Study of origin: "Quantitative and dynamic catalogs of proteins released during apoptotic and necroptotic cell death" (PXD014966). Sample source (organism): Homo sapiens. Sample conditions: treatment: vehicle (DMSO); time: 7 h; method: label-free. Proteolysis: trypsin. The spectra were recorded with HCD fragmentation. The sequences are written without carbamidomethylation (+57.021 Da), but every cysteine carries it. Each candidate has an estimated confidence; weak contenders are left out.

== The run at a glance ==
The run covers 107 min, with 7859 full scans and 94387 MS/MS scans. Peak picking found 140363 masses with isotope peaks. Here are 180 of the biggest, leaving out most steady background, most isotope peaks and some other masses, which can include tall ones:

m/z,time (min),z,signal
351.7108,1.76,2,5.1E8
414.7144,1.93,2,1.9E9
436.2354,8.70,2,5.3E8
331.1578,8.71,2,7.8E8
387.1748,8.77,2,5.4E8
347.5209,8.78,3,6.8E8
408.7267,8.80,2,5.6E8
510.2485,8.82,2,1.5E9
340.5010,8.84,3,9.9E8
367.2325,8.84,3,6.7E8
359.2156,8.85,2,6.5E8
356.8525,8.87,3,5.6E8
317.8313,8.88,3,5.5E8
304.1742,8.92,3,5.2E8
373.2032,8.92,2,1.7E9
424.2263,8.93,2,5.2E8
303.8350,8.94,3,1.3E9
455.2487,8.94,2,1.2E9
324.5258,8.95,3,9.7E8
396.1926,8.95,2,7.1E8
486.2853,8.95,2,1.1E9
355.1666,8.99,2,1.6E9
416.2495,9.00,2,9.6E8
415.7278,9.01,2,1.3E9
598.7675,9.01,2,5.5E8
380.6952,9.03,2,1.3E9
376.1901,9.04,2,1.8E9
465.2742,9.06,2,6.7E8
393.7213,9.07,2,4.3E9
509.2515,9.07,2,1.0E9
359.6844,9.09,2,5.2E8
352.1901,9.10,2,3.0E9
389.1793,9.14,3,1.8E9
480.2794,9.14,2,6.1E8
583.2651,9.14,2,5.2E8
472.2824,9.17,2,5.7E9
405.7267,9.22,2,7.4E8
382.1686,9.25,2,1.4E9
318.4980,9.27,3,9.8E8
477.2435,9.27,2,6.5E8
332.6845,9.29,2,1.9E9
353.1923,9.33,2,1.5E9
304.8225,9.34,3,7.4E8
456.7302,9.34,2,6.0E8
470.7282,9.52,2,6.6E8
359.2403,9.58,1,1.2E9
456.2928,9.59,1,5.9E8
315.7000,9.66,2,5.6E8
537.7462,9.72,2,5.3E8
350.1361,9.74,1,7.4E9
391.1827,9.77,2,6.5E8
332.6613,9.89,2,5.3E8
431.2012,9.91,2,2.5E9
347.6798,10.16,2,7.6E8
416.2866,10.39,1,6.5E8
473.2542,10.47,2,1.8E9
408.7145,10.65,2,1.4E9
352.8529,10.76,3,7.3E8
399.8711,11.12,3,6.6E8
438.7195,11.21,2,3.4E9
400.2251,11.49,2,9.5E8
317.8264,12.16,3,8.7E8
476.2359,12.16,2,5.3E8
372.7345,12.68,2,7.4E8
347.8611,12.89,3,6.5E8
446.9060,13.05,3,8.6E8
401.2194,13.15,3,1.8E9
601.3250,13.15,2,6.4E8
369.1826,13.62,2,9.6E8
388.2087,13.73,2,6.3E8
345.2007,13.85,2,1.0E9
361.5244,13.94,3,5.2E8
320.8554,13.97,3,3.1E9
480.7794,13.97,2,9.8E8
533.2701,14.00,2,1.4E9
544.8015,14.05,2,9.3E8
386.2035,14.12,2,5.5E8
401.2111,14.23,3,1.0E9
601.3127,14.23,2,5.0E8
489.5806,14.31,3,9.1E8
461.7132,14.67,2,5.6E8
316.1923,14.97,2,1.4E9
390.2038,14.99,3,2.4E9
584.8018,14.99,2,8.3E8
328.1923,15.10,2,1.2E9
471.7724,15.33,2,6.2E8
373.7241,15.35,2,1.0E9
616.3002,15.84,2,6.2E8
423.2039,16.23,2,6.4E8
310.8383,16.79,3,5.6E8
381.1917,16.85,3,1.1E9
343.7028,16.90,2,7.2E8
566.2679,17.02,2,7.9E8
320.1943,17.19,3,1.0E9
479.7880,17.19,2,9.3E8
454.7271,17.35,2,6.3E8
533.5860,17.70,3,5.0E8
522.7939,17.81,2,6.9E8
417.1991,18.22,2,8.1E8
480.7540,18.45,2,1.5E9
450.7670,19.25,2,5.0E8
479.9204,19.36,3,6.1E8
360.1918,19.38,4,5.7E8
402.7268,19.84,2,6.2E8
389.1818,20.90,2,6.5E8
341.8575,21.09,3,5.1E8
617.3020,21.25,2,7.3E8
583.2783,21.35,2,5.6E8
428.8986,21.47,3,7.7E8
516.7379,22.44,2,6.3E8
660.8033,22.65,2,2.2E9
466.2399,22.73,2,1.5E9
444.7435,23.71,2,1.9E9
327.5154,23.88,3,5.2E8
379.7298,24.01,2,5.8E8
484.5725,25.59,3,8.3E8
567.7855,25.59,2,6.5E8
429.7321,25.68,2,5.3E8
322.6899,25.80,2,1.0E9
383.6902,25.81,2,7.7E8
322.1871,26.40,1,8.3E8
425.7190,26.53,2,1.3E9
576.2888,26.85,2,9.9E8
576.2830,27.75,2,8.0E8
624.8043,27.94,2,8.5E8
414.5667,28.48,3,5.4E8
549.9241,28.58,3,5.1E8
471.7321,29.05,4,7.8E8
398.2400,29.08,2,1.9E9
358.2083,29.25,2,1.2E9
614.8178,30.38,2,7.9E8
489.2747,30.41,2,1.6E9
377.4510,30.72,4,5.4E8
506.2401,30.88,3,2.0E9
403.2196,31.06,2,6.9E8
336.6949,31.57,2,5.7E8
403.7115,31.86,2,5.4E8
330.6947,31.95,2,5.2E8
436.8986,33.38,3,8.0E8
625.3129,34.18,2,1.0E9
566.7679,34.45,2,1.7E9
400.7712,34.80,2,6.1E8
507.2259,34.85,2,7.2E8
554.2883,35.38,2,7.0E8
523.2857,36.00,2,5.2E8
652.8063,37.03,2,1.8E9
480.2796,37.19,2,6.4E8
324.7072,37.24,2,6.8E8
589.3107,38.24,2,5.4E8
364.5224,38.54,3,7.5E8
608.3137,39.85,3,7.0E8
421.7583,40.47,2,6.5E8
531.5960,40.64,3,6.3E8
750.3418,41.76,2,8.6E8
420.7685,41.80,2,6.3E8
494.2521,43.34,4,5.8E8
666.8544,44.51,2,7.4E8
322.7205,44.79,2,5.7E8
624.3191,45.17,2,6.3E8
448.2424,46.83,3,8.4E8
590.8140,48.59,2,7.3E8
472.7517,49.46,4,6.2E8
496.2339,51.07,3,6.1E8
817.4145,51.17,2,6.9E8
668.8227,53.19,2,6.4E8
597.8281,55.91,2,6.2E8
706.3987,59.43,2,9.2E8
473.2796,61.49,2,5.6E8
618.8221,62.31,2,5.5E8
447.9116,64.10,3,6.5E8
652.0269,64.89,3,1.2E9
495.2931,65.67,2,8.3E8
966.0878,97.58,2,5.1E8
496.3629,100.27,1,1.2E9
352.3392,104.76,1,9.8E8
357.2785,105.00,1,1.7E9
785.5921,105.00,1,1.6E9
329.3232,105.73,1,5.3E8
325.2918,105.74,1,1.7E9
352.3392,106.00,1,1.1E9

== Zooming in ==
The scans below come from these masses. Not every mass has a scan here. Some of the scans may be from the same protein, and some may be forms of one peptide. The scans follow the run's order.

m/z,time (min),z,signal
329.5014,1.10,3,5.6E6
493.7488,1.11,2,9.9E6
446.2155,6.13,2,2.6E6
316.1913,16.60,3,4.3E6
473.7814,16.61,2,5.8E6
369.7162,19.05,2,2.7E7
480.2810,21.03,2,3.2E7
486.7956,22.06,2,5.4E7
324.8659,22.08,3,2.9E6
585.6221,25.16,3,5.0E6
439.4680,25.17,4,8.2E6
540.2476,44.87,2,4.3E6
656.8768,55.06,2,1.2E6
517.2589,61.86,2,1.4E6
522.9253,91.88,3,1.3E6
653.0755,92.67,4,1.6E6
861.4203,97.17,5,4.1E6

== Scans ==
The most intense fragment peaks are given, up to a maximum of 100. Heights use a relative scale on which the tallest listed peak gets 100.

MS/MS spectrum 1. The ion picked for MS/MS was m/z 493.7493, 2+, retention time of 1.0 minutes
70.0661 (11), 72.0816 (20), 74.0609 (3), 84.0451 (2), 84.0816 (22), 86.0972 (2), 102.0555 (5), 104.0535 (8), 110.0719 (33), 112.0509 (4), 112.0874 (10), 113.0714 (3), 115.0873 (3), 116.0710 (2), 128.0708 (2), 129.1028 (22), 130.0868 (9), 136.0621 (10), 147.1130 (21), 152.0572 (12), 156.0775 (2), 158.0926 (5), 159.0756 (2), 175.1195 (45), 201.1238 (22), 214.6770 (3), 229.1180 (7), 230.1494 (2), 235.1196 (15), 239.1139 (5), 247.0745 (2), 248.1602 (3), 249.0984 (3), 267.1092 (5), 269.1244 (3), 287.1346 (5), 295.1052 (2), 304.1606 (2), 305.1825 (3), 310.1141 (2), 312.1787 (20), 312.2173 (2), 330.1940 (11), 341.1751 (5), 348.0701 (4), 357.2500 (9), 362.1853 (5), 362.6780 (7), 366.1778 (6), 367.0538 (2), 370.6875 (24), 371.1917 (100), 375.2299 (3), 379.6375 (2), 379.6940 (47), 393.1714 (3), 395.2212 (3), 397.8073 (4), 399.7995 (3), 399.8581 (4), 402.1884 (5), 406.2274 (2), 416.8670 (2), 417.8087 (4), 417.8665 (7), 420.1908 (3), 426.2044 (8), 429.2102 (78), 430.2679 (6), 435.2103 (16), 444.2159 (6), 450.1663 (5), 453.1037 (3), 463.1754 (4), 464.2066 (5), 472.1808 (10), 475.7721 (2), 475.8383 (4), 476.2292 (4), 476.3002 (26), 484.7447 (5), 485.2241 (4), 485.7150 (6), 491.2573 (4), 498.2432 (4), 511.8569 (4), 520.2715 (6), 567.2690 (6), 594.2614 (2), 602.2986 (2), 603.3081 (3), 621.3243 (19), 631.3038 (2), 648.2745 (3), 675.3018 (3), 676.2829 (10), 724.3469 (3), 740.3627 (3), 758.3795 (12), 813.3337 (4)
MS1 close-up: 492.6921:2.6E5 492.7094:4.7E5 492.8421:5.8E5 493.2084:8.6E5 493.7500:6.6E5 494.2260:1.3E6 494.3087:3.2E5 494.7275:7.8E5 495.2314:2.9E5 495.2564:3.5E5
Call: VEHTNTGTK
Confidence: secure
Ion assignments:
72.0816,immonium V
74.0609,immonium T
84.0451,immonium E-18
84.0816,immonium K-17
102.0555,immonium E
110.0719,immonium H
129.1028,y1-18
130.0868,y1-17
147.1130,y1
201.1238,a2
229.1180,b2
230.1494,y2-18
248.1602,y2
305.1825,y3
366.1778,b3
370.6875,y7-18^2
379.6940,y7^2
406.2274,y4
435.2103,y8-18^2
444.2159,y8^2
484.7447,p-18^2
520.2715,y5
603.3081,y6-18
621.3243,y6
740.3627,y7-18
758.3795,y7

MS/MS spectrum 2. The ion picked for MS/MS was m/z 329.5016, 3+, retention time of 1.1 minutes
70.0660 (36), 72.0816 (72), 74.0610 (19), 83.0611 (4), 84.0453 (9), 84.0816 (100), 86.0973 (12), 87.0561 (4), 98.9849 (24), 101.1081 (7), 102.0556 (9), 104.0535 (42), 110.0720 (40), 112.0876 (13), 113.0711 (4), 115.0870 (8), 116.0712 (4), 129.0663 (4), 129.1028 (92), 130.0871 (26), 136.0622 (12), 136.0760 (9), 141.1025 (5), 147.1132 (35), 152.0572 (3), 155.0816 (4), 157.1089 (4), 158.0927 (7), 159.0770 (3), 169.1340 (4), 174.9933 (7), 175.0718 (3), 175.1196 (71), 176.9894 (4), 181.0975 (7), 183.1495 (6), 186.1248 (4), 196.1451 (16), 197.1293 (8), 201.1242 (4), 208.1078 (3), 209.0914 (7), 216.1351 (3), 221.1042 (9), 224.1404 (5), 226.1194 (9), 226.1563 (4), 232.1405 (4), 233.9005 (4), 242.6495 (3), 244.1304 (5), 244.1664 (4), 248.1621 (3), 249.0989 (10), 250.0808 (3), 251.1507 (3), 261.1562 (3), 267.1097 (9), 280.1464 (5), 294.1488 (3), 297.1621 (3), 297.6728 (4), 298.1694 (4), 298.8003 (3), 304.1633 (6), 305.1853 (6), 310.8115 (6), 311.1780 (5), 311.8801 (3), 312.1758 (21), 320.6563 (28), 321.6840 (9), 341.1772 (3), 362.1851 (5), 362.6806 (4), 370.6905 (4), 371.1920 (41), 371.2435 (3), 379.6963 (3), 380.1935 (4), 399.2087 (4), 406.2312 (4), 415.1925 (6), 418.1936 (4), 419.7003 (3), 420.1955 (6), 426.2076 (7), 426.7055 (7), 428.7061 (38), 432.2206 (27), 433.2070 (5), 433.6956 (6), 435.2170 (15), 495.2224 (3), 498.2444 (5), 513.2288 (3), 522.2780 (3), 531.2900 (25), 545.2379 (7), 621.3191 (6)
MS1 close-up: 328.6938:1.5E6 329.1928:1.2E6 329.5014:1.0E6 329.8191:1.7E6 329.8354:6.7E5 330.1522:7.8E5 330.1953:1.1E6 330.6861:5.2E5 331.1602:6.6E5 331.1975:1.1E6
Same neutral mass as scan 1, in a different charge state and at about the same time. Shared peaks include scan 1's y1, y2, y3, y4, y6 and y7^2.
Call: VEHTNTGTK
Confidence: secure
Ion assignments:
72.0816,immonium V
74.0610,y1^2
84.0453,immonium E-18
84.0816,immonium K-17
87.0561,immonium N
101.1081,immonium K
102.0556,immonium E
110.0720,immonium H
116.0712,y2-17^2
129.1028,y1-18
130.0871,y1-17
147.1132,y1
201.1242,a2
248.1621,y2
305.1853,y3
370.6905,y7-18^2
379.6963,y7^2
406.2312,y4
435.2170,y8-18^2
621.3191,y6

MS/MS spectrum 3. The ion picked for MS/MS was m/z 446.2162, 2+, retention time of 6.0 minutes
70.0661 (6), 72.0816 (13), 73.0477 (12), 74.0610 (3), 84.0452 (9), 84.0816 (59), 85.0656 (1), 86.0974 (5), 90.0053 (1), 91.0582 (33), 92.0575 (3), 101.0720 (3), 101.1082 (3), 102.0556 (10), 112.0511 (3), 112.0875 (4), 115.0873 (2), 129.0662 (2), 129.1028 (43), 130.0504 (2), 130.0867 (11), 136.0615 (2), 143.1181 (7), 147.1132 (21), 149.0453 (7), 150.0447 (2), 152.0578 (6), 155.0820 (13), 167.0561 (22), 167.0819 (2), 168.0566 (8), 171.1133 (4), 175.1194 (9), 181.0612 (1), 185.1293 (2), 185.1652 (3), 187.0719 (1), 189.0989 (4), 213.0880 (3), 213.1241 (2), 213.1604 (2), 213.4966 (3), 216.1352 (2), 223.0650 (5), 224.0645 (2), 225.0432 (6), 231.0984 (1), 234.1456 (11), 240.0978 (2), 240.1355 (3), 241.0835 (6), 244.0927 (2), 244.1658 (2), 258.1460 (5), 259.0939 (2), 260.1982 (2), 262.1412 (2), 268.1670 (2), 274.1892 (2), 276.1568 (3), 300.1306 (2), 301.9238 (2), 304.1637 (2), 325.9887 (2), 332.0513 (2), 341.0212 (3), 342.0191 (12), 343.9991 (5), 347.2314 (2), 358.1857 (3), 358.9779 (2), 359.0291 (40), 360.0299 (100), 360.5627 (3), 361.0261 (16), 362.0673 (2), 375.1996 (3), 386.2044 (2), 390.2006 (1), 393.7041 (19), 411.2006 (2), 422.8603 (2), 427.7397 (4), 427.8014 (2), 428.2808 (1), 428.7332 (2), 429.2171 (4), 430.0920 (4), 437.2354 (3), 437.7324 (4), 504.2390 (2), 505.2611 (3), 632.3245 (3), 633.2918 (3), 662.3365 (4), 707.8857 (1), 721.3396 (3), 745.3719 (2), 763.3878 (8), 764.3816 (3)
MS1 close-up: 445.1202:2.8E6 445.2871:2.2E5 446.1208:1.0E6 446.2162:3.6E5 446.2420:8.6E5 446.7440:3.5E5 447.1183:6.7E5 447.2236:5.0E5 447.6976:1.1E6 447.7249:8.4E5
Call: unknown

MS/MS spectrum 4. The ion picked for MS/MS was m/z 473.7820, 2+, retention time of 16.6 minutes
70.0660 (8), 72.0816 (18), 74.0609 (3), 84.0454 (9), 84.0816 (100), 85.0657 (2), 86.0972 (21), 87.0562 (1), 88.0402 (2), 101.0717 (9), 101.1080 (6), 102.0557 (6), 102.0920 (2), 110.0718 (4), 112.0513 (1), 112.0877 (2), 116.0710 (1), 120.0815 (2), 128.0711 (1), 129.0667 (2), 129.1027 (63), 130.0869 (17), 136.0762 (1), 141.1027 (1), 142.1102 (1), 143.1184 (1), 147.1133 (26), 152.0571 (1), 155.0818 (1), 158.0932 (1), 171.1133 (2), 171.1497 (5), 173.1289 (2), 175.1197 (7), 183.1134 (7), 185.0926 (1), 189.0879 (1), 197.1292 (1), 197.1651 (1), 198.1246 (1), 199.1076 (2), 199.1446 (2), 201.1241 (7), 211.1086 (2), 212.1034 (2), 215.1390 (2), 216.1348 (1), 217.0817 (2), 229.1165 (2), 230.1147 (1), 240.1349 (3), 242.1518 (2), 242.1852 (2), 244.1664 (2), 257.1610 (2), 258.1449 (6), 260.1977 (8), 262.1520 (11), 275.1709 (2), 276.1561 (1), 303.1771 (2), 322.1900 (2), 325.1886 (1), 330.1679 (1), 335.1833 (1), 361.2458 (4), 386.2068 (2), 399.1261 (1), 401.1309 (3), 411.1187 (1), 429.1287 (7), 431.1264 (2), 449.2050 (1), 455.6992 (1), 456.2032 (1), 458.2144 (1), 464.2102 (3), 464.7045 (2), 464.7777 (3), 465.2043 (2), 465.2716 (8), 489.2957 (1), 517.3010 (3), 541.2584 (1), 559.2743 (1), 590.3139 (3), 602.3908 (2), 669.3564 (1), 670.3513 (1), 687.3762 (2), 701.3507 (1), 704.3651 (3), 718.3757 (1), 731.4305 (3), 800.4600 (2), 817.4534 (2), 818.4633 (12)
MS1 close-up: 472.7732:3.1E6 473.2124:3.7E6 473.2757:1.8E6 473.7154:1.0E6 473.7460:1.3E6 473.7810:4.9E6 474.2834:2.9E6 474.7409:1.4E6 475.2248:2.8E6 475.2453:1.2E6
Call: KSEIQTLK
Confidence: secure
Ion assignments:
74.0609,immonium T
84.0454,immonium E-18
84.0816,immonium K-17
86.0972,immonium L/I
101.0717,immonium Q
101.1080,a1
102.0557,immonium E
129.1027,y1-18
130.0869,y1-17
147.1133,y1
198.1246,b2-18
199.1076,b2-17
216.1348,b2
242.1852,y2-18
260.1977,y2
330.1679,internal-SEI
335.1833,b6-18^2
361.2458,y3
464.7777,p-18^2
465.2716,p-17^2
602.3908,y5
669.3564,b6-18
687.3762,b6
731.4305,y6
800.4600,b7
818.4633,y7

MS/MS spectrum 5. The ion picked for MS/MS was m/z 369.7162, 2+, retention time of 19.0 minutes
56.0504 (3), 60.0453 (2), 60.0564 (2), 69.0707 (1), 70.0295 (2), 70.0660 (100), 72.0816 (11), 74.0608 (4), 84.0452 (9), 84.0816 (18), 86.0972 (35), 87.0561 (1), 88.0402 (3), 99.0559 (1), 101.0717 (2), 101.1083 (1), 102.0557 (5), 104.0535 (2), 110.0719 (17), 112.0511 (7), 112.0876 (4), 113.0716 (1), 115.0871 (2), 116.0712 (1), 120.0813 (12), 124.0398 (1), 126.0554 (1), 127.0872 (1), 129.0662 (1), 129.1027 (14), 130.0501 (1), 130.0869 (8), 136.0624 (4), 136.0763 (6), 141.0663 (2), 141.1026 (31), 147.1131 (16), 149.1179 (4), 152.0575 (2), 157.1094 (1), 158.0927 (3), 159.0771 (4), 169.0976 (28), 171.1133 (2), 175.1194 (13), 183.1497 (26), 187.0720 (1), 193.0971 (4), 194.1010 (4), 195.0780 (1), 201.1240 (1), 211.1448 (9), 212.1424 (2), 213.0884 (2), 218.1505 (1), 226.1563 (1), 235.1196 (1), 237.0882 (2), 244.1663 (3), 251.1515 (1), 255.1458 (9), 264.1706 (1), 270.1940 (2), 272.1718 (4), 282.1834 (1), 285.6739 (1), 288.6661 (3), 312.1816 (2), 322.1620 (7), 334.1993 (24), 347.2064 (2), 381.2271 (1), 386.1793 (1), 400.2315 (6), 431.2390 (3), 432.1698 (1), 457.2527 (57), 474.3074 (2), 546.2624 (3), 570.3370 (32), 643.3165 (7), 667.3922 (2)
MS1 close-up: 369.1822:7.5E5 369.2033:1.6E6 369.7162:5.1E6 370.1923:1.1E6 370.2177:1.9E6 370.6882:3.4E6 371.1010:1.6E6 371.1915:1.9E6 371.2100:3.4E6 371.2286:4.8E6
Call: APLGGAPR
Confidence: secure
Ion assignments:
70.0660,immonium P
86.0972,immonium L/I
101.0717,internal-GA-28
112.0876,immonium R-17
129.0662,internal-GA
141.1026,a2
157.1094,y1-18
158.0927,y1-17
169.0976,b2
171.1133,internal-LG
175.1194,y1
183.1497,internal-PL-28
211.1448,internal-PL
255.1458,y2-17
264.1706,b3-18
272.1718,y2
282.1834,b3
285.6739,y6^2
334.1993,y7^2
400.2315,y4
457.2527,y5
570.3370,y6
667.3922,y7

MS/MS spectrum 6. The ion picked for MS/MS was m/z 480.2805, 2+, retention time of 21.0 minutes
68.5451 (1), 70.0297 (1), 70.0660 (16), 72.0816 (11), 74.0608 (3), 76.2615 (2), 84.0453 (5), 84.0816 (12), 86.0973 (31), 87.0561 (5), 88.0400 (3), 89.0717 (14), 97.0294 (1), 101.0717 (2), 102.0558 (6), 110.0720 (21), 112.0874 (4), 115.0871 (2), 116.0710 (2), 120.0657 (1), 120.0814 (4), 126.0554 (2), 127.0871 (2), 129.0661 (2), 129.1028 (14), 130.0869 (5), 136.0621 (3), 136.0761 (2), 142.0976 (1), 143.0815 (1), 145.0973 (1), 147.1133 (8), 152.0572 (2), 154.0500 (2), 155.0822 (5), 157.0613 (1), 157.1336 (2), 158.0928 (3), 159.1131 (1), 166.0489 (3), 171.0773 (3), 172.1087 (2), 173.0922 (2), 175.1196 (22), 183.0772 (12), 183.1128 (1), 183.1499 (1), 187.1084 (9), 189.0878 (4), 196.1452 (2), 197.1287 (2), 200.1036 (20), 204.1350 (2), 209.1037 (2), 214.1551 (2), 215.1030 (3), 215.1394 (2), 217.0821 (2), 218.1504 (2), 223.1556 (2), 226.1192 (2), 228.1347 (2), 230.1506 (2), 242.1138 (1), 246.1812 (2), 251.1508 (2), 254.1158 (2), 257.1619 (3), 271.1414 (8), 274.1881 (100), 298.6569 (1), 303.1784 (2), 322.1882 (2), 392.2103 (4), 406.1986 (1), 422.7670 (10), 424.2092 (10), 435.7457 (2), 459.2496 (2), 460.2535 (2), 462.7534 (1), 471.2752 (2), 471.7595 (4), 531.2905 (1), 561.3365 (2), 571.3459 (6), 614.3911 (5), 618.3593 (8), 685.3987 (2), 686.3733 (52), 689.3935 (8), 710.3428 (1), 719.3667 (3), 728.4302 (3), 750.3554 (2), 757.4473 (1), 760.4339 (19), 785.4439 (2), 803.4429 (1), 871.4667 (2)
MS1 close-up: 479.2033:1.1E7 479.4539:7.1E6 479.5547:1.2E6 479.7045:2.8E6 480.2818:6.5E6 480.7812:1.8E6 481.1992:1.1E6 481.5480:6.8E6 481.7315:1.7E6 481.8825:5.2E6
Call: no reliable match

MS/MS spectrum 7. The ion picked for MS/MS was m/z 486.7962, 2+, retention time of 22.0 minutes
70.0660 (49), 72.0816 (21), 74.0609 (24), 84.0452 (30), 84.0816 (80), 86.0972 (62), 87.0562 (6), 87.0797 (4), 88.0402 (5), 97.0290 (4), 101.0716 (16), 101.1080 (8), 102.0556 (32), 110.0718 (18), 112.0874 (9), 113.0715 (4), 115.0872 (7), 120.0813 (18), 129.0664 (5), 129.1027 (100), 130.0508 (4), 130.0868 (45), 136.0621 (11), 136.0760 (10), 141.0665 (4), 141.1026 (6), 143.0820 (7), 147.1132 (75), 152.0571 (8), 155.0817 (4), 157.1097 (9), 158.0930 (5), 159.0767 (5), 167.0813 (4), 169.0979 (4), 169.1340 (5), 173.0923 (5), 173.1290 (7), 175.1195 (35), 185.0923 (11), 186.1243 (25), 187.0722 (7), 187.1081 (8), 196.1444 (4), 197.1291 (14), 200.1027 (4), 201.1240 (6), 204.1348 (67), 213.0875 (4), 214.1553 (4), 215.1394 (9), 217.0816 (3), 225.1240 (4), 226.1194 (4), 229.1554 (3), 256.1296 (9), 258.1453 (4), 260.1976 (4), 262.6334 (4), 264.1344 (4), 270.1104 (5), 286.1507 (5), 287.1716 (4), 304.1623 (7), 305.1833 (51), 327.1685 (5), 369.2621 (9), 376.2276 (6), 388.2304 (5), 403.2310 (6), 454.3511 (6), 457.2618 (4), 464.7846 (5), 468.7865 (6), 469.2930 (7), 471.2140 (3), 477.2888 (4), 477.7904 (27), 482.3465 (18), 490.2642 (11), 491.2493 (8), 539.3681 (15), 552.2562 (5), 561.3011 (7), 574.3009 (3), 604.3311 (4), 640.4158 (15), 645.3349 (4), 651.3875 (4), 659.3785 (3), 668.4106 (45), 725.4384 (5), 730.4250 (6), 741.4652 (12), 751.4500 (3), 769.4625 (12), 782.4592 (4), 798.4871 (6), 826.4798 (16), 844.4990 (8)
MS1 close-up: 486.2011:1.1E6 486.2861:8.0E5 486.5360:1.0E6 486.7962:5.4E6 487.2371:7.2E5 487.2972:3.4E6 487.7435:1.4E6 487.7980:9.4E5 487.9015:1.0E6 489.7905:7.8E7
Call: RVLLGETGK
Confidence: secure
Ion assignments:
72.0816,immonium V
74.0609,immonium T
84.0452,immonium E-18
84.0816,immonium K-17
86.0972,immonium L/I
101.1080,immonium K
102.0556,immonium E
112.0874,immonium R-17
129.1027,y1-18
130.0868,y1-17
147.1132,y1
186.1243,y2-18
187.1081,y2-17
204.1348,y2
287.1716,y3-18
305.1833,y3
369.2621,b3
376.2276,b7-18^2
454.3511,a4
477.7904,p-18^2
482.3465,b4
491.2493,y5
539.3681,b5
604.3311,y6
640.4158,a6
651.3875,b6-17
668.4106,b6
741.4652,a7
751.4500,b7-18
769.4625,b7
798.4871,a8
826.4798,b8

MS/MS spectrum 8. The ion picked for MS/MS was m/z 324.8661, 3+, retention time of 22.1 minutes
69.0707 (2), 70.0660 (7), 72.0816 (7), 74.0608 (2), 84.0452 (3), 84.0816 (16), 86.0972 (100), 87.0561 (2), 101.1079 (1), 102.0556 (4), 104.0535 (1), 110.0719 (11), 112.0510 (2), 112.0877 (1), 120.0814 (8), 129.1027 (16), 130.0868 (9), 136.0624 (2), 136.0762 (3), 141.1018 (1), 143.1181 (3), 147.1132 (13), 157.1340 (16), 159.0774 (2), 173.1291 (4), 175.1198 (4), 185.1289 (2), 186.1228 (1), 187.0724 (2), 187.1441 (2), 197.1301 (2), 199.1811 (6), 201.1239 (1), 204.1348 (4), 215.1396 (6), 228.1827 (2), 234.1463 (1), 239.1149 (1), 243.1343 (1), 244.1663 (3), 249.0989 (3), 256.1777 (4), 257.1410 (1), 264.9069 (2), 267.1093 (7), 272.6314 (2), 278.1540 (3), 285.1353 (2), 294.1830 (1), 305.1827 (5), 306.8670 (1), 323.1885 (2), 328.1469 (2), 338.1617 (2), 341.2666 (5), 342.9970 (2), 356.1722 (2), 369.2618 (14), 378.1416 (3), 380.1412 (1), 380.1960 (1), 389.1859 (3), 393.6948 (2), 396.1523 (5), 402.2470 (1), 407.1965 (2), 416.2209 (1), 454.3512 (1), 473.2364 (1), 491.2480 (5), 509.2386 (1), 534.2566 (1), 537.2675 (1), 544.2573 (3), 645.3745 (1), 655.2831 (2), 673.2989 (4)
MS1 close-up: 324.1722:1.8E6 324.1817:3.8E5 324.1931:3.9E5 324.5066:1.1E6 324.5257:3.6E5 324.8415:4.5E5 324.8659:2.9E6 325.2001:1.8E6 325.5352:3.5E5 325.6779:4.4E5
The same neutral mass as scan 7, in a different charge state and at about the same time. The peaks in common include scan 7's b3, y1, y2, y3 and y5.
Call: RVLLGETGK
Confidence: secure
Ion assignments:
72.0816,immonium V
74.0608,y1^2
84.0452,immonium E-18
84.0816,immonium K-17
86.0972,immonium L/I
101.1079,immonium K
102.0556,immonium E
112.0877,immonium R-17
129.1027,y1-18
130.0868,y1-17
147.1132,y1
159.0774,internal-TG
186.1228,y2-18
187.0724,internal-GE
204.1348,y2
228.1827,a2
256.1777,b2
305.1827,y3
341.2666,a3
369.2618,b3
473.2364,y5-18
491.2480,y5

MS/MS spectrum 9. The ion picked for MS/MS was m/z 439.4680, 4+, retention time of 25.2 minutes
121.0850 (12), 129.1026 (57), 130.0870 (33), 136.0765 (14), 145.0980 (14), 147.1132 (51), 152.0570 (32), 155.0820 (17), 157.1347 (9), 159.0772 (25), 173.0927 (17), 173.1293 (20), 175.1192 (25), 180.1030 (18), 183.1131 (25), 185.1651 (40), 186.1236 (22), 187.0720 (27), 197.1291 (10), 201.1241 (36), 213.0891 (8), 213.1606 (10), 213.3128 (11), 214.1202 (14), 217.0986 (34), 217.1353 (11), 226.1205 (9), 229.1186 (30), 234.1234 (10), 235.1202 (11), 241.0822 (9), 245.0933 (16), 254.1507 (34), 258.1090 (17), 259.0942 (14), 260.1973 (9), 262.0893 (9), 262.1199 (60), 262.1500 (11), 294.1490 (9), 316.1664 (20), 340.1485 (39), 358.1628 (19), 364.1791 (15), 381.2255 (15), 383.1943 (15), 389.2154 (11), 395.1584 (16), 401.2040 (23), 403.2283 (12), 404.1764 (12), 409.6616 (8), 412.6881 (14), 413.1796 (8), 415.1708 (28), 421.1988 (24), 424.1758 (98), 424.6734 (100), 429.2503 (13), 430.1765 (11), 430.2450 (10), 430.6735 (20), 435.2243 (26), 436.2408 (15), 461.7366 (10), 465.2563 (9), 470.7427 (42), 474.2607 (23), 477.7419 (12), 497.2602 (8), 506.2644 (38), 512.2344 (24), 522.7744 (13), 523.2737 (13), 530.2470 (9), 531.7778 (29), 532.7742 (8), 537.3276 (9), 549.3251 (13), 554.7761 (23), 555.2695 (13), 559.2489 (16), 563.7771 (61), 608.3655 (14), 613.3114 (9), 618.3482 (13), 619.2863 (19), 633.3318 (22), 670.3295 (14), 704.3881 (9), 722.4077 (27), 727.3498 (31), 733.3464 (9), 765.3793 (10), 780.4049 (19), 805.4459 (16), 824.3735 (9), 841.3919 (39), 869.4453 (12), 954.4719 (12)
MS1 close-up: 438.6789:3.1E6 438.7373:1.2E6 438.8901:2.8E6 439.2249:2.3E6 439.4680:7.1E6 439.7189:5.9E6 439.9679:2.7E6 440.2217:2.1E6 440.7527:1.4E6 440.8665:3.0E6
Call: ATVEEVDAAM[Oxidation]NARPHK
Confidence: secure
Ion assignments:
129.1026,y1-18
130.0870,y1-17
145.0980,a2
147.1132,y1
155.0820,b2-18
173.0927,b2
254.1507,b3-18
258.1090,internal-DAA
340.1485,internal-VEE-18
358.1628,internal-VEE
381.2255,y3
383.1943,b4-18
401.2040,b4
403.2283,y7-64^2
435.2243,y7^2
470.7427,y8^2
474.2607,y9-64^2
506.2644,y9^2
512.2344,b5-18
530.2470,b5
531.7778,y10-64^2
537.3276,y4
554.7761,y10-18^2
563.7771,y10^2
608.3655,y5
613.3114,y11^2
722.4077,y6
727.3498,b14-18^2
733.3464,y13-18^2
805.4459,y7-64
869.4453,y7

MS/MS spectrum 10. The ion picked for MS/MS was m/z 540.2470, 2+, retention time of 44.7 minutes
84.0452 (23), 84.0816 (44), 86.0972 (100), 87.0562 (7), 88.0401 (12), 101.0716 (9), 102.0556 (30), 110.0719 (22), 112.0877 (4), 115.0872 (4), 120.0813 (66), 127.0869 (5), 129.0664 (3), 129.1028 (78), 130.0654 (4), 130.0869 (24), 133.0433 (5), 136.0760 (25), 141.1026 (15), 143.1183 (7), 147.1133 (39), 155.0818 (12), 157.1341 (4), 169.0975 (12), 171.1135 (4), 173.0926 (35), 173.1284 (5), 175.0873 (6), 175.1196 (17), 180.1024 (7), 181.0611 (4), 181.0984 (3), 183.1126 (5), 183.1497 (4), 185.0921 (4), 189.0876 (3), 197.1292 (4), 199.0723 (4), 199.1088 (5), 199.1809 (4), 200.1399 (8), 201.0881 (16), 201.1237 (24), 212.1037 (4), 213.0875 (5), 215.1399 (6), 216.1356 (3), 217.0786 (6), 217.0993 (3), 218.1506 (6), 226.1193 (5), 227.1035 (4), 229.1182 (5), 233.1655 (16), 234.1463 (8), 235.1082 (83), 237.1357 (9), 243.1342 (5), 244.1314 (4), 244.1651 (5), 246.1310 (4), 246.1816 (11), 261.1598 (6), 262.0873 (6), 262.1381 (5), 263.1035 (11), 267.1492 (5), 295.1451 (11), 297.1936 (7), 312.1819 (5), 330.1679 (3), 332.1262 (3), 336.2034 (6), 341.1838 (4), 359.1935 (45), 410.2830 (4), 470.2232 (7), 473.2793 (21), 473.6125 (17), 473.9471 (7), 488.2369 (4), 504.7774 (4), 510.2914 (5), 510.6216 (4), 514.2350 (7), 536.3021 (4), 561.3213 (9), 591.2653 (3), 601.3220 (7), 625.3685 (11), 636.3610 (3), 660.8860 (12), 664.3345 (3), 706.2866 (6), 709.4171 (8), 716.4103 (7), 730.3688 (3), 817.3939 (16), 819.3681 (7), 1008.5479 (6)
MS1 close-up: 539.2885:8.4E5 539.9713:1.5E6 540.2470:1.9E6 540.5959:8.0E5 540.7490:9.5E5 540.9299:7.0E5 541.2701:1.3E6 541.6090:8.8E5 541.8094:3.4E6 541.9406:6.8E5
Call: DFSELEPDK
Confidence: secure
Ion assignments:
84.0452,immonium E-18
84.0816,immonium K-17
86.0972,immonium L/I
88.0401,a1
102.0556,immonium E
120.0813,immonium F
129.1028,y1-18
130.0869,y1-17
147.1133,y1
235.1082,a2
244.1314,y2-18
262.1381,y2
263.1035,b2
330.1679,internal-SEL
332.1262,b3-18
341.1838,y3-18
359.1935,y3
470.2232,y4-18
488.2369,y4
601.3220,y5
730.3688,y6
817.3939,y7

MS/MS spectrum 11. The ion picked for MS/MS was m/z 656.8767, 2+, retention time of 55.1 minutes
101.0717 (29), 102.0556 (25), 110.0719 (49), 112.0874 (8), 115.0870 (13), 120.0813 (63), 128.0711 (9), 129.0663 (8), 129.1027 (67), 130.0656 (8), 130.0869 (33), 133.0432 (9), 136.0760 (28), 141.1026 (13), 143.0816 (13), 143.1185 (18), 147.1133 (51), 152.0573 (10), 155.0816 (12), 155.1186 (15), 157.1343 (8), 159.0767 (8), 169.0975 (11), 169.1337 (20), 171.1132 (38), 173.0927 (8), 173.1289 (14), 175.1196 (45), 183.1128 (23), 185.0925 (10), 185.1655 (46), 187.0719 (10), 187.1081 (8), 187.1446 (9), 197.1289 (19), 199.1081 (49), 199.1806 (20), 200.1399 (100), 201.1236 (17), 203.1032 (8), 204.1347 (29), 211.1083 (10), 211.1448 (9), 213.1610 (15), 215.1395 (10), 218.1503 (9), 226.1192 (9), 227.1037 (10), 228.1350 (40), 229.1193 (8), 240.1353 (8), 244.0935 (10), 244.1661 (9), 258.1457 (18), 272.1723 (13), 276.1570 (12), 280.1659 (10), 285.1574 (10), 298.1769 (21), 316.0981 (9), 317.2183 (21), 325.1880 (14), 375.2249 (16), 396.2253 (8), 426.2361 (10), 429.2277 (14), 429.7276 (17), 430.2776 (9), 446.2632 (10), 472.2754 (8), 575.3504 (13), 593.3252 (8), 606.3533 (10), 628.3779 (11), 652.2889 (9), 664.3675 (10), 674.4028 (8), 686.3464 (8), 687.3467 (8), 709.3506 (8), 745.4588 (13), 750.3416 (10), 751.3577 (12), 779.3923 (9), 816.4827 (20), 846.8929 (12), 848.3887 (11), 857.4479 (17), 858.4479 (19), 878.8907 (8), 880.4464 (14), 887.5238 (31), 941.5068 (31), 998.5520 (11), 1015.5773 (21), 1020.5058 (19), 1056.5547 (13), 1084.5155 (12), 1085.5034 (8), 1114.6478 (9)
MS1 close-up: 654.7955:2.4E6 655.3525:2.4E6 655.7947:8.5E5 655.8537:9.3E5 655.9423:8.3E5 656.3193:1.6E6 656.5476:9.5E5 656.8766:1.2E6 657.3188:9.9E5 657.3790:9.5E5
Call: TPVQAAAVSIVEK
Confidence: secure
Ion assignments:
101.0717,immonium Q
102.0556,immonium E
129.1027,y1-18
130.0869,y1-17
147.1133,y1
171.1132,a2
199.1081,b2
258.1457,y2-18
276.1570,y2
280.1659,b3-18
298.1769,b3
325.1880,internal-PVQ
375.2249,y3
396.2253,internal-PVQA
426.2361,b4
575.3504,y5
606.3533,y12^2
674.4028,y6
745.4588,y7
816.4827,y8
887.5238,y9
998.5520,y10-17
1015.5773,y10
1114.6478,y11

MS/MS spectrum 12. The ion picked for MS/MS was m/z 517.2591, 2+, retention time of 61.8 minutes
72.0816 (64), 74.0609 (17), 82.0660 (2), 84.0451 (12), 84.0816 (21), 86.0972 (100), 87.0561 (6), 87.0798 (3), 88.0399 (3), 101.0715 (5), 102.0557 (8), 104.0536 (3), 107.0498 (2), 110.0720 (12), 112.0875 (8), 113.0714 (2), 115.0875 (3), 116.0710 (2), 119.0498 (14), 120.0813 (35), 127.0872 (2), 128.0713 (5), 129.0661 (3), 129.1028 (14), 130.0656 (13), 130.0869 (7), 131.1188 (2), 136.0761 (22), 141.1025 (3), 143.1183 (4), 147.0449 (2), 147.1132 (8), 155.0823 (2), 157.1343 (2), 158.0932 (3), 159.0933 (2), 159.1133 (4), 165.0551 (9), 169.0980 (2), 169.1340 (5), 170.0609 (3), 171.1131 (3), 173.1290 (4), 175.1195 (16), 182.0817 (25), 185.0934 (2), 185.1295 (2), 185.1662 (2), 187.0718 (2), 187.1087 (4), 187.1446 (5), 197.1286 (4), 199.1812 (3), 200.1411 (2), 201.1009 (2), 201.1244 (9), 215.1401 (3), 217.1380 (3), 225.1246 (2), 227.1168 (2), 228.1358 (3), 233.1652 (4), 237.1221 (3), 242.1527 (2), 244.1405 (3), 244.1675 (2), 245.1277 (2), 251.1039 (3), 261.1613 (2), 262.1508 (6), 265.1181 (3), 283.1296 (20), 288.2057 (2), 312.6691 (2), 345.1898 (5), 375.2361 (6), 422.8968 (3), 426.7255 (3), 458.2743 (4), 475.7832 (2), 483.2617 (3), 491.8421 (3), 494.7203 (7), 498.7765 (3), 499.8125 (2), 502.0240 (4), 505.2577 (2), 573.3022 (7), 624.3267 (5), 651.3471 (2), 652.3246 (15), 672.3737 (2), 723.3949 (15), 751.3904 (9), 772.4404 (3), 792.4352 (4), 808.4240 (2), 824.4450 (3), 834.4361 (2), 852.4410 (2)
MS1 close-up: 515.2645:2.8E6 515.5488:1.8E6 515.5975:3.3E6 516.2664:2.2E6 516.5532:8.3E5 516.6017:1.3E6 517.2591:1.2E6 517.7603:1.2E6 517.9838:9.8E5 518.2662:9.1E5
Call: SRGFGFVTY
Confidence: probable
Ion assignments:
72.0816,immonium V
74.0609,immonium T
112.0875,immonium R-17
120.0813,immonium F
136.0761,immonium Y
182.0817,y1
227.1168,b2-17
244.1405,b2
265.1181,y2-18
283.1296,y2
426.7255,b8^2
505.2577,b5
624.3267,a6
652.3246,b6
723.3949,a7
751.3904,b7
824.4450,a8
834.4361,b8-18
852.4410,b8

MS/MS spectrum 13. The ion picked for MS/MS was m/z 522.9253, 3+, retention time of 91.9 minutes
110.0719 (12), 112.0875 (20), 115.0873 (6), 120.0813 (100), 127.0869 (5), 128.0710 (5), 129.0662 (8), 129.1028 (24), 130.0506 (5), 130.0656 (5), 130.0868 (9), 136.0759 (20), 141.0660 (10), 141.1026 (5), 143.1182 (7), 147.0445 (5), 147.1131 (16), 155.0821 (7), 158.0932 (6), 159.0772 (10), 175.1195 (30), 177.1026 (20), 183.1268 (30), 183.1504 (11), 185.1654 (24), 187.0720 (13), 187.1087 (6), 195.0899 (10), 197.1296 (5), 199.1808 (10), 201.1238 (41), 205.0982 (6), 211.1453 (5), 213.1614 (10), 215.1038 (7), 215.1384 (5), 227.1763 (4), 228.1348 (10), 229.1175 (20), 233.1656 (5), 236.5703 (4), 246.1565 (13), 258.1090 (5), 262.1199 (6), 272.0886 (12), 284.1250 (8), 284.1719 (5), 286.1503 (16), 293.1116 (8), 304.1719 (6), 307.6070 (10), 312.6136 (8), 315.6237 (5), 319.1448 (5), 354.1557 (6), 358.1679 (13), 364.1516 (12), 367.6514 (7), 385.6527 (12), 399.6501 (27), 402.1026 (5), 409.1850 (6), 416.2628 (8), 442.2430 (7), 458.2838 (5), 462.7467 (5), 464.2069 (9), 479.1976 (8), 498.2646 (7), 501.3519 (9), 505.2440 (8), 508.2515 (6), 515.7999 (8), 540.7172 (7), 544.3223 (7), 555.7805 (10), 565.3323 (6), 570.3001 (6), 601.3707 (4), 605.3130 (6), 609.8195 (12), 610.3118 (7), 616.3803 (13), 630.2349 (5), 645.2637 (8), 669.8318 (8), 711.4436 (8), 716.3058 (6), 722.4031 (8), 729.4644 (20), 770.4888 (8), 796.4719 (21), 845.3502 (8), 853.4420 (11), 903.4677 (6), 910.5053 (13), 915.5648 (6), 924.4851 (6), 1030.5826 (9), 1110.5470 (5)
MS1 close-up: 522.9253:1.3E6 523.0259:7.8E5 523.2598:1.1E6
Call: VEEVDAAMNARPHK
Confidence: secure
Ion assignments:
110.0719,immonium H
112.0875,immonium R-17
129.1028,y1-18
130.0868,y1-17
147.1131,y1
201.1238,a2
229.1175,b2
284.1719,y2
462.7467,y8^2
498.2646,y9^2
555.7805,y10^2
605.3130,y11^2
669.8318,y12^2
722.4031,y6
853.4420,y7
924.4851,y8
1110.5470,y10

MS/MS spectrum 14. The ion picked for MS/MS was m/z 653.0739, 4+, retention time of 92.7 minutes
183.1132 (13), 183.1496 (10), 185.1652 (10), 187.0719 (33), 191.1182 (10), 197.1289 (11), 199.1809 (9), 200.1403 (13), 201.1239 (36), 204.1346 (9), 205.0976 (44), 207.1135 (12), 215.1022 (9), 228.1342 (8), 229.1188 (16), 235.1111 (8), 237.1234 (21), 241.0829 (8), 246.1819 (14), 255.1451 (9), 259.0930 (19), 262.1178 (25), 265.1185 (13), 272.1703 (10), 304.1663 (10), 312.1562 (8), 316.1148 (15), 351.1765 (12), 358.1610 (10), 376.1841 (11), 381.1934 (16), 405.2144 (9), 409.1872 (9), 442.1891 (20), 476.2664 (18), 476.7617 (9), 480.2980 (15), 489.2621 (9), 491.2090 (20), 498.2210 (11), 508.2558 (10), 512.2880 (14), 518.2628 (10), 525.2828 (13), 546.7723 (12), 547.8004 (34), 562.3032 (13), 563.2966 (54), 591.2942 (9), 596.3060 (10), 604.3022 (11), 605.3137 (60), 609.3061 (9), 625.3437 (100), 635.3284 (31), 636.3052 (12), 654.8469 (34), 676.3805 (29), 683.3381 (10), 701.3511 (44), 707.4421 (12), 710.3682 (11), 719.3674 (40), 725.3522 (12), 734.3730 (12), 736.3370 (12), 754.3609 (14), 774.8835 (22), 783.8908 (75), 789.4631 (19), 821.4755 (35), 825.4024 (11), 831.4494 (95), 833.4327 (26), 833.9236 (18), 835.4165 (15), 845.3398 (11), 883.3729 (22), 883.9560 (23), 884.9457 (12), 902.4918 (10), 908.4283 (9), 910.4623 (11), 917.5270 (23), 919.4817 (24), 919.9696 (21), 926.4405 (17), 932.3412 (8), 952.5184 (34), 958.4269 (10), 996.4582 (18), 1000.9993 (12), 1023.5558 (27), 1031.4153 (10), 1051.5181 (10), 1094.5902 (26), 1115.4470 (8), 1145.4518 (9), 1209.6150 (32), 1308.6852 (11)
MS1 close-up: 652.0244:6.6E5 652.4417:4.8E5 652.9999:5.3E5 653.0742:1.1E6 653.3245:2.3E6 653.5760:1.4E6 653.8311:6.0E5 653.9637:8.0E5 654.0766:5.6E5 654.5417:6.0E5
Call: GFGFVTYATVEEVDAAMNARPHKV
Confidence: secure
Ion assignments:
183.1132,internal-VT-18
187.0719,internal-DA
201.1239,internal-VT
205.0976,b2
215.1022,internal-VD
229.1188,internal-VE
237.1234,internal-TY-28
241.0829,internal-EE-18
246.1819,y2
259.0930,internal-EE
262.1178,b3
265.1185,internal-TY
304.1663,internal-GFV
358.1610,internal-VEE
381.1934,a4
405.2144,internal-GFVT
409.1872,b4
476.7617,y8^2
480.2980,y4
508.2558,b5
547.8004,y10^2
591.2942,b6-18
596.3060,y11-18^2
605.3137,y11^2
609.3061,b6
654.8469,y12^2
701.3511,y19^3
710.3682,y13-18^2
719.3674,y13^2
734.3730,y20^3
754.3609,b7-18
774.8835,y14-18^2
783.8908,y14^2
821.4755,y7
825.4024,b8-18
833.4327,y15^2
883.9560,y16^2
910.4623,y17-18^2
926.4405,b9-18
952.5184,y8
1000.9993,y18^2
1023.5558,y9
1051.5181,y19^2
1094.5902,y10
1209.6150,y11
1308.6852,y12

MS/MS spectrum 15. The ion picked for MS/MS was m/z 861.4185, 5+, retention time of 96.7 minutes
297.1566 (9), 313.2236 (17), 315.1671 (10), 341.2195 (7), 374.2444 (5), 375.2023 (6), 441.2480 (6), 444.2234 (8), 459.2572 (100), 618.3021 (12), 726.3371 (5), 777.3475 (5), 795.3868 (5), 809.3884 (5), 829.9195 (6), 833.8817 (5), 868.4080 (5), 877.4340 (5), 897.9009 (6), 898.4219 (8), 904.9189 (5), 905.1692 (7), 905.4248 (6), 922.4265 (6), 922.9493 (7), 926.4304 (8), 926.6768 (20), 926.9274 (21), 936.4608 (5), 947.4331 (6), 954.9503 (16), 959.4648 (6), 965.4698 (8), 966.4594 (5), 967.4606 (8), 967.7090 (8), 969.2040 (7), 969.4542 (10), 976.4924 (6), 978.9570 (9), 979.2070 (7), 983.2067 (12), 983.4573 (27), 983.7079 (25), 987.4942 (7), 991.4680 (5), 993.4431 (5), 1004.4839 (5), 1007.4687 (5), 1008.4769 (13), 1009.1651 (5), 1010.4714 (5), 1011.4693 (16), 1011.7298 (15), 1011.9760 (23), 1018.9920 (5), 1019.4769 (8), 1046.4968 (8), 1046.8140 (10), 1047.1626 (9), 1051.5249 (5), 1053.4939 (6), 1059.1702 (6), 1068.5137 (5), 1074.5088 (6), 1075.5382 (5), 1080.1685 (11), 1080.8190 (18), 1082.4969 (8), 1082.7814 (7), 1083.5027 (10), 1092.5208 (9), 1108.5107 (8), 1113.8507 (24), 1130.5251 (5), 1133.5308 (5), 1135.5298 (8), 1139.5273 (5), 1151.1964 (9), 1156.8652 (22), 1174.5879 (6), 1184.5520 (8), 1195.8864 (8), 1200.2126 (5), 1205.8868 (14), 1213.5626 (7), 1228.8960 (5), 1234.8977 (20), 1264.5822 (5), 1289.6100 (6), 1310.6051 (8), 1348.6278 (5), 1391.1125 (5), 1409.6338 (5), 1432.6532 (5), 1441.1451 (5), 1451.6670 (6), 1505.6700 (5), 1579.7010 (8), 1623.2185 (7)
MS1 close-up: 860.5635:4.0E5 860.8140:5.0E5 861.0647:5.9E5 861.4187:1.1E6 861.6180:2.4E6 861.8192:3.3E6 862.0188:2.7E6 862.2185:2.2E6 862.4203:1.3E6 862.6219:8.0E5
Call: LFIGGLSFETTDESLRSHFEQWGTLTDCVVM[Oxidation]RDPNTK
Confidence: probable
Ion assignments:
315.1671,internal-GGLS
341.2195,internal-IGGL
374.2444,b3
375.2023,internal-FIGG
441.2480,y4-18
459.2572,y4
618.3021,y10^2
726.3371,y12^2
809.3884,y35^5
877.4340,y7
898.4219,y22^3
922.9493,y16-64^2
954.9503,y16^2
959.4648,y8-17
976.4924,y8
987.4942,b18-17^2
1010.4714,y17-17^2
1018.9920,y17^2
1046.4968,y26^3
1074.5088,y18-18^2
1080.1685,y27^3
1083.5027,y18^2
1113.8507,y28^3
1156.8652,y29^3
1205.8868,y30^3
1234.8977,y31^3
1310.6051,y34^3
1451.6670,y12

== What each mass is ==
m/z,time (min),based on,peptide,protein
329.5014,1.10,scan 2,VEHTNTGTK,PYGL
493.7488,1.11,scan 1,VEHTNTGTK,PYGL
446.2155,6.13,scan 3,unassigned,-
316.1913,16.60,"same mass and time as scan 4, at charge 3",KSEIQTLK,TRIM25
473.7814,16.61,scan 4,KSEIQTLK,TRIM25
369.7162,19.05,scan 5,APLGGAPR,PMVK
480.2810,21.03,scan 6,unassigned,-
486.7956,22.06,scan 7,RVLLGETGK,RPS11
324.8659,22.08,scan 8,RVLLGETGK,RPS11
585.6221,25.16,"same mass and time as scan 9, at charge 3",ATVEEVDAAM[Oxidation]NARPHK,HNRNPA1 (or a close relative)
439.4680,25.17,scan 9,ATVEEVDAAM[Oxidation]NARPHK,HNRNPA1 (or a close relative)
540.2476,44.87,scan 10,DFSELEPDK,PYGL
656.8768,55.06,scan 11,TPVQAAAVSIVEK,SPEN
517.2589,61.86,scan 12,SRGFGFVTY,HNRNPA1 (or a close relative)
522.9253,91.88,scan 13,VEEVDAAMNARPHK,HNRNPA1 (or a close relative)
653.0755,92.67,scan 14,GFGFVTYATVEEVDAAMNARPHKV,HNRNPA1 (or a close relative)
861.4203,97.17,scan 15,LFIGGLSFETTDESLRSHFEQWGTLTDCVVM[Oxidation]RDPNTK,HNRNPA1 (or a close relative)

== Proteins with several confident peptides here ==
- Scans 1, 2 and 10: 2 peptides of Glycogen phosphorylase, liver form (PYGL, P06737). These scans cover residues 207-215 and 471-479 of its 847 residues.
- Scans 9, 12, 13, 14 and 15: 5 peptides of Heterogeneous nuclear ribonucleoprotein A1 (HNRNPA1, P09651). These scans cover residues 16-52 and 54-79 of its 372 residues. Each could also come from a close relative.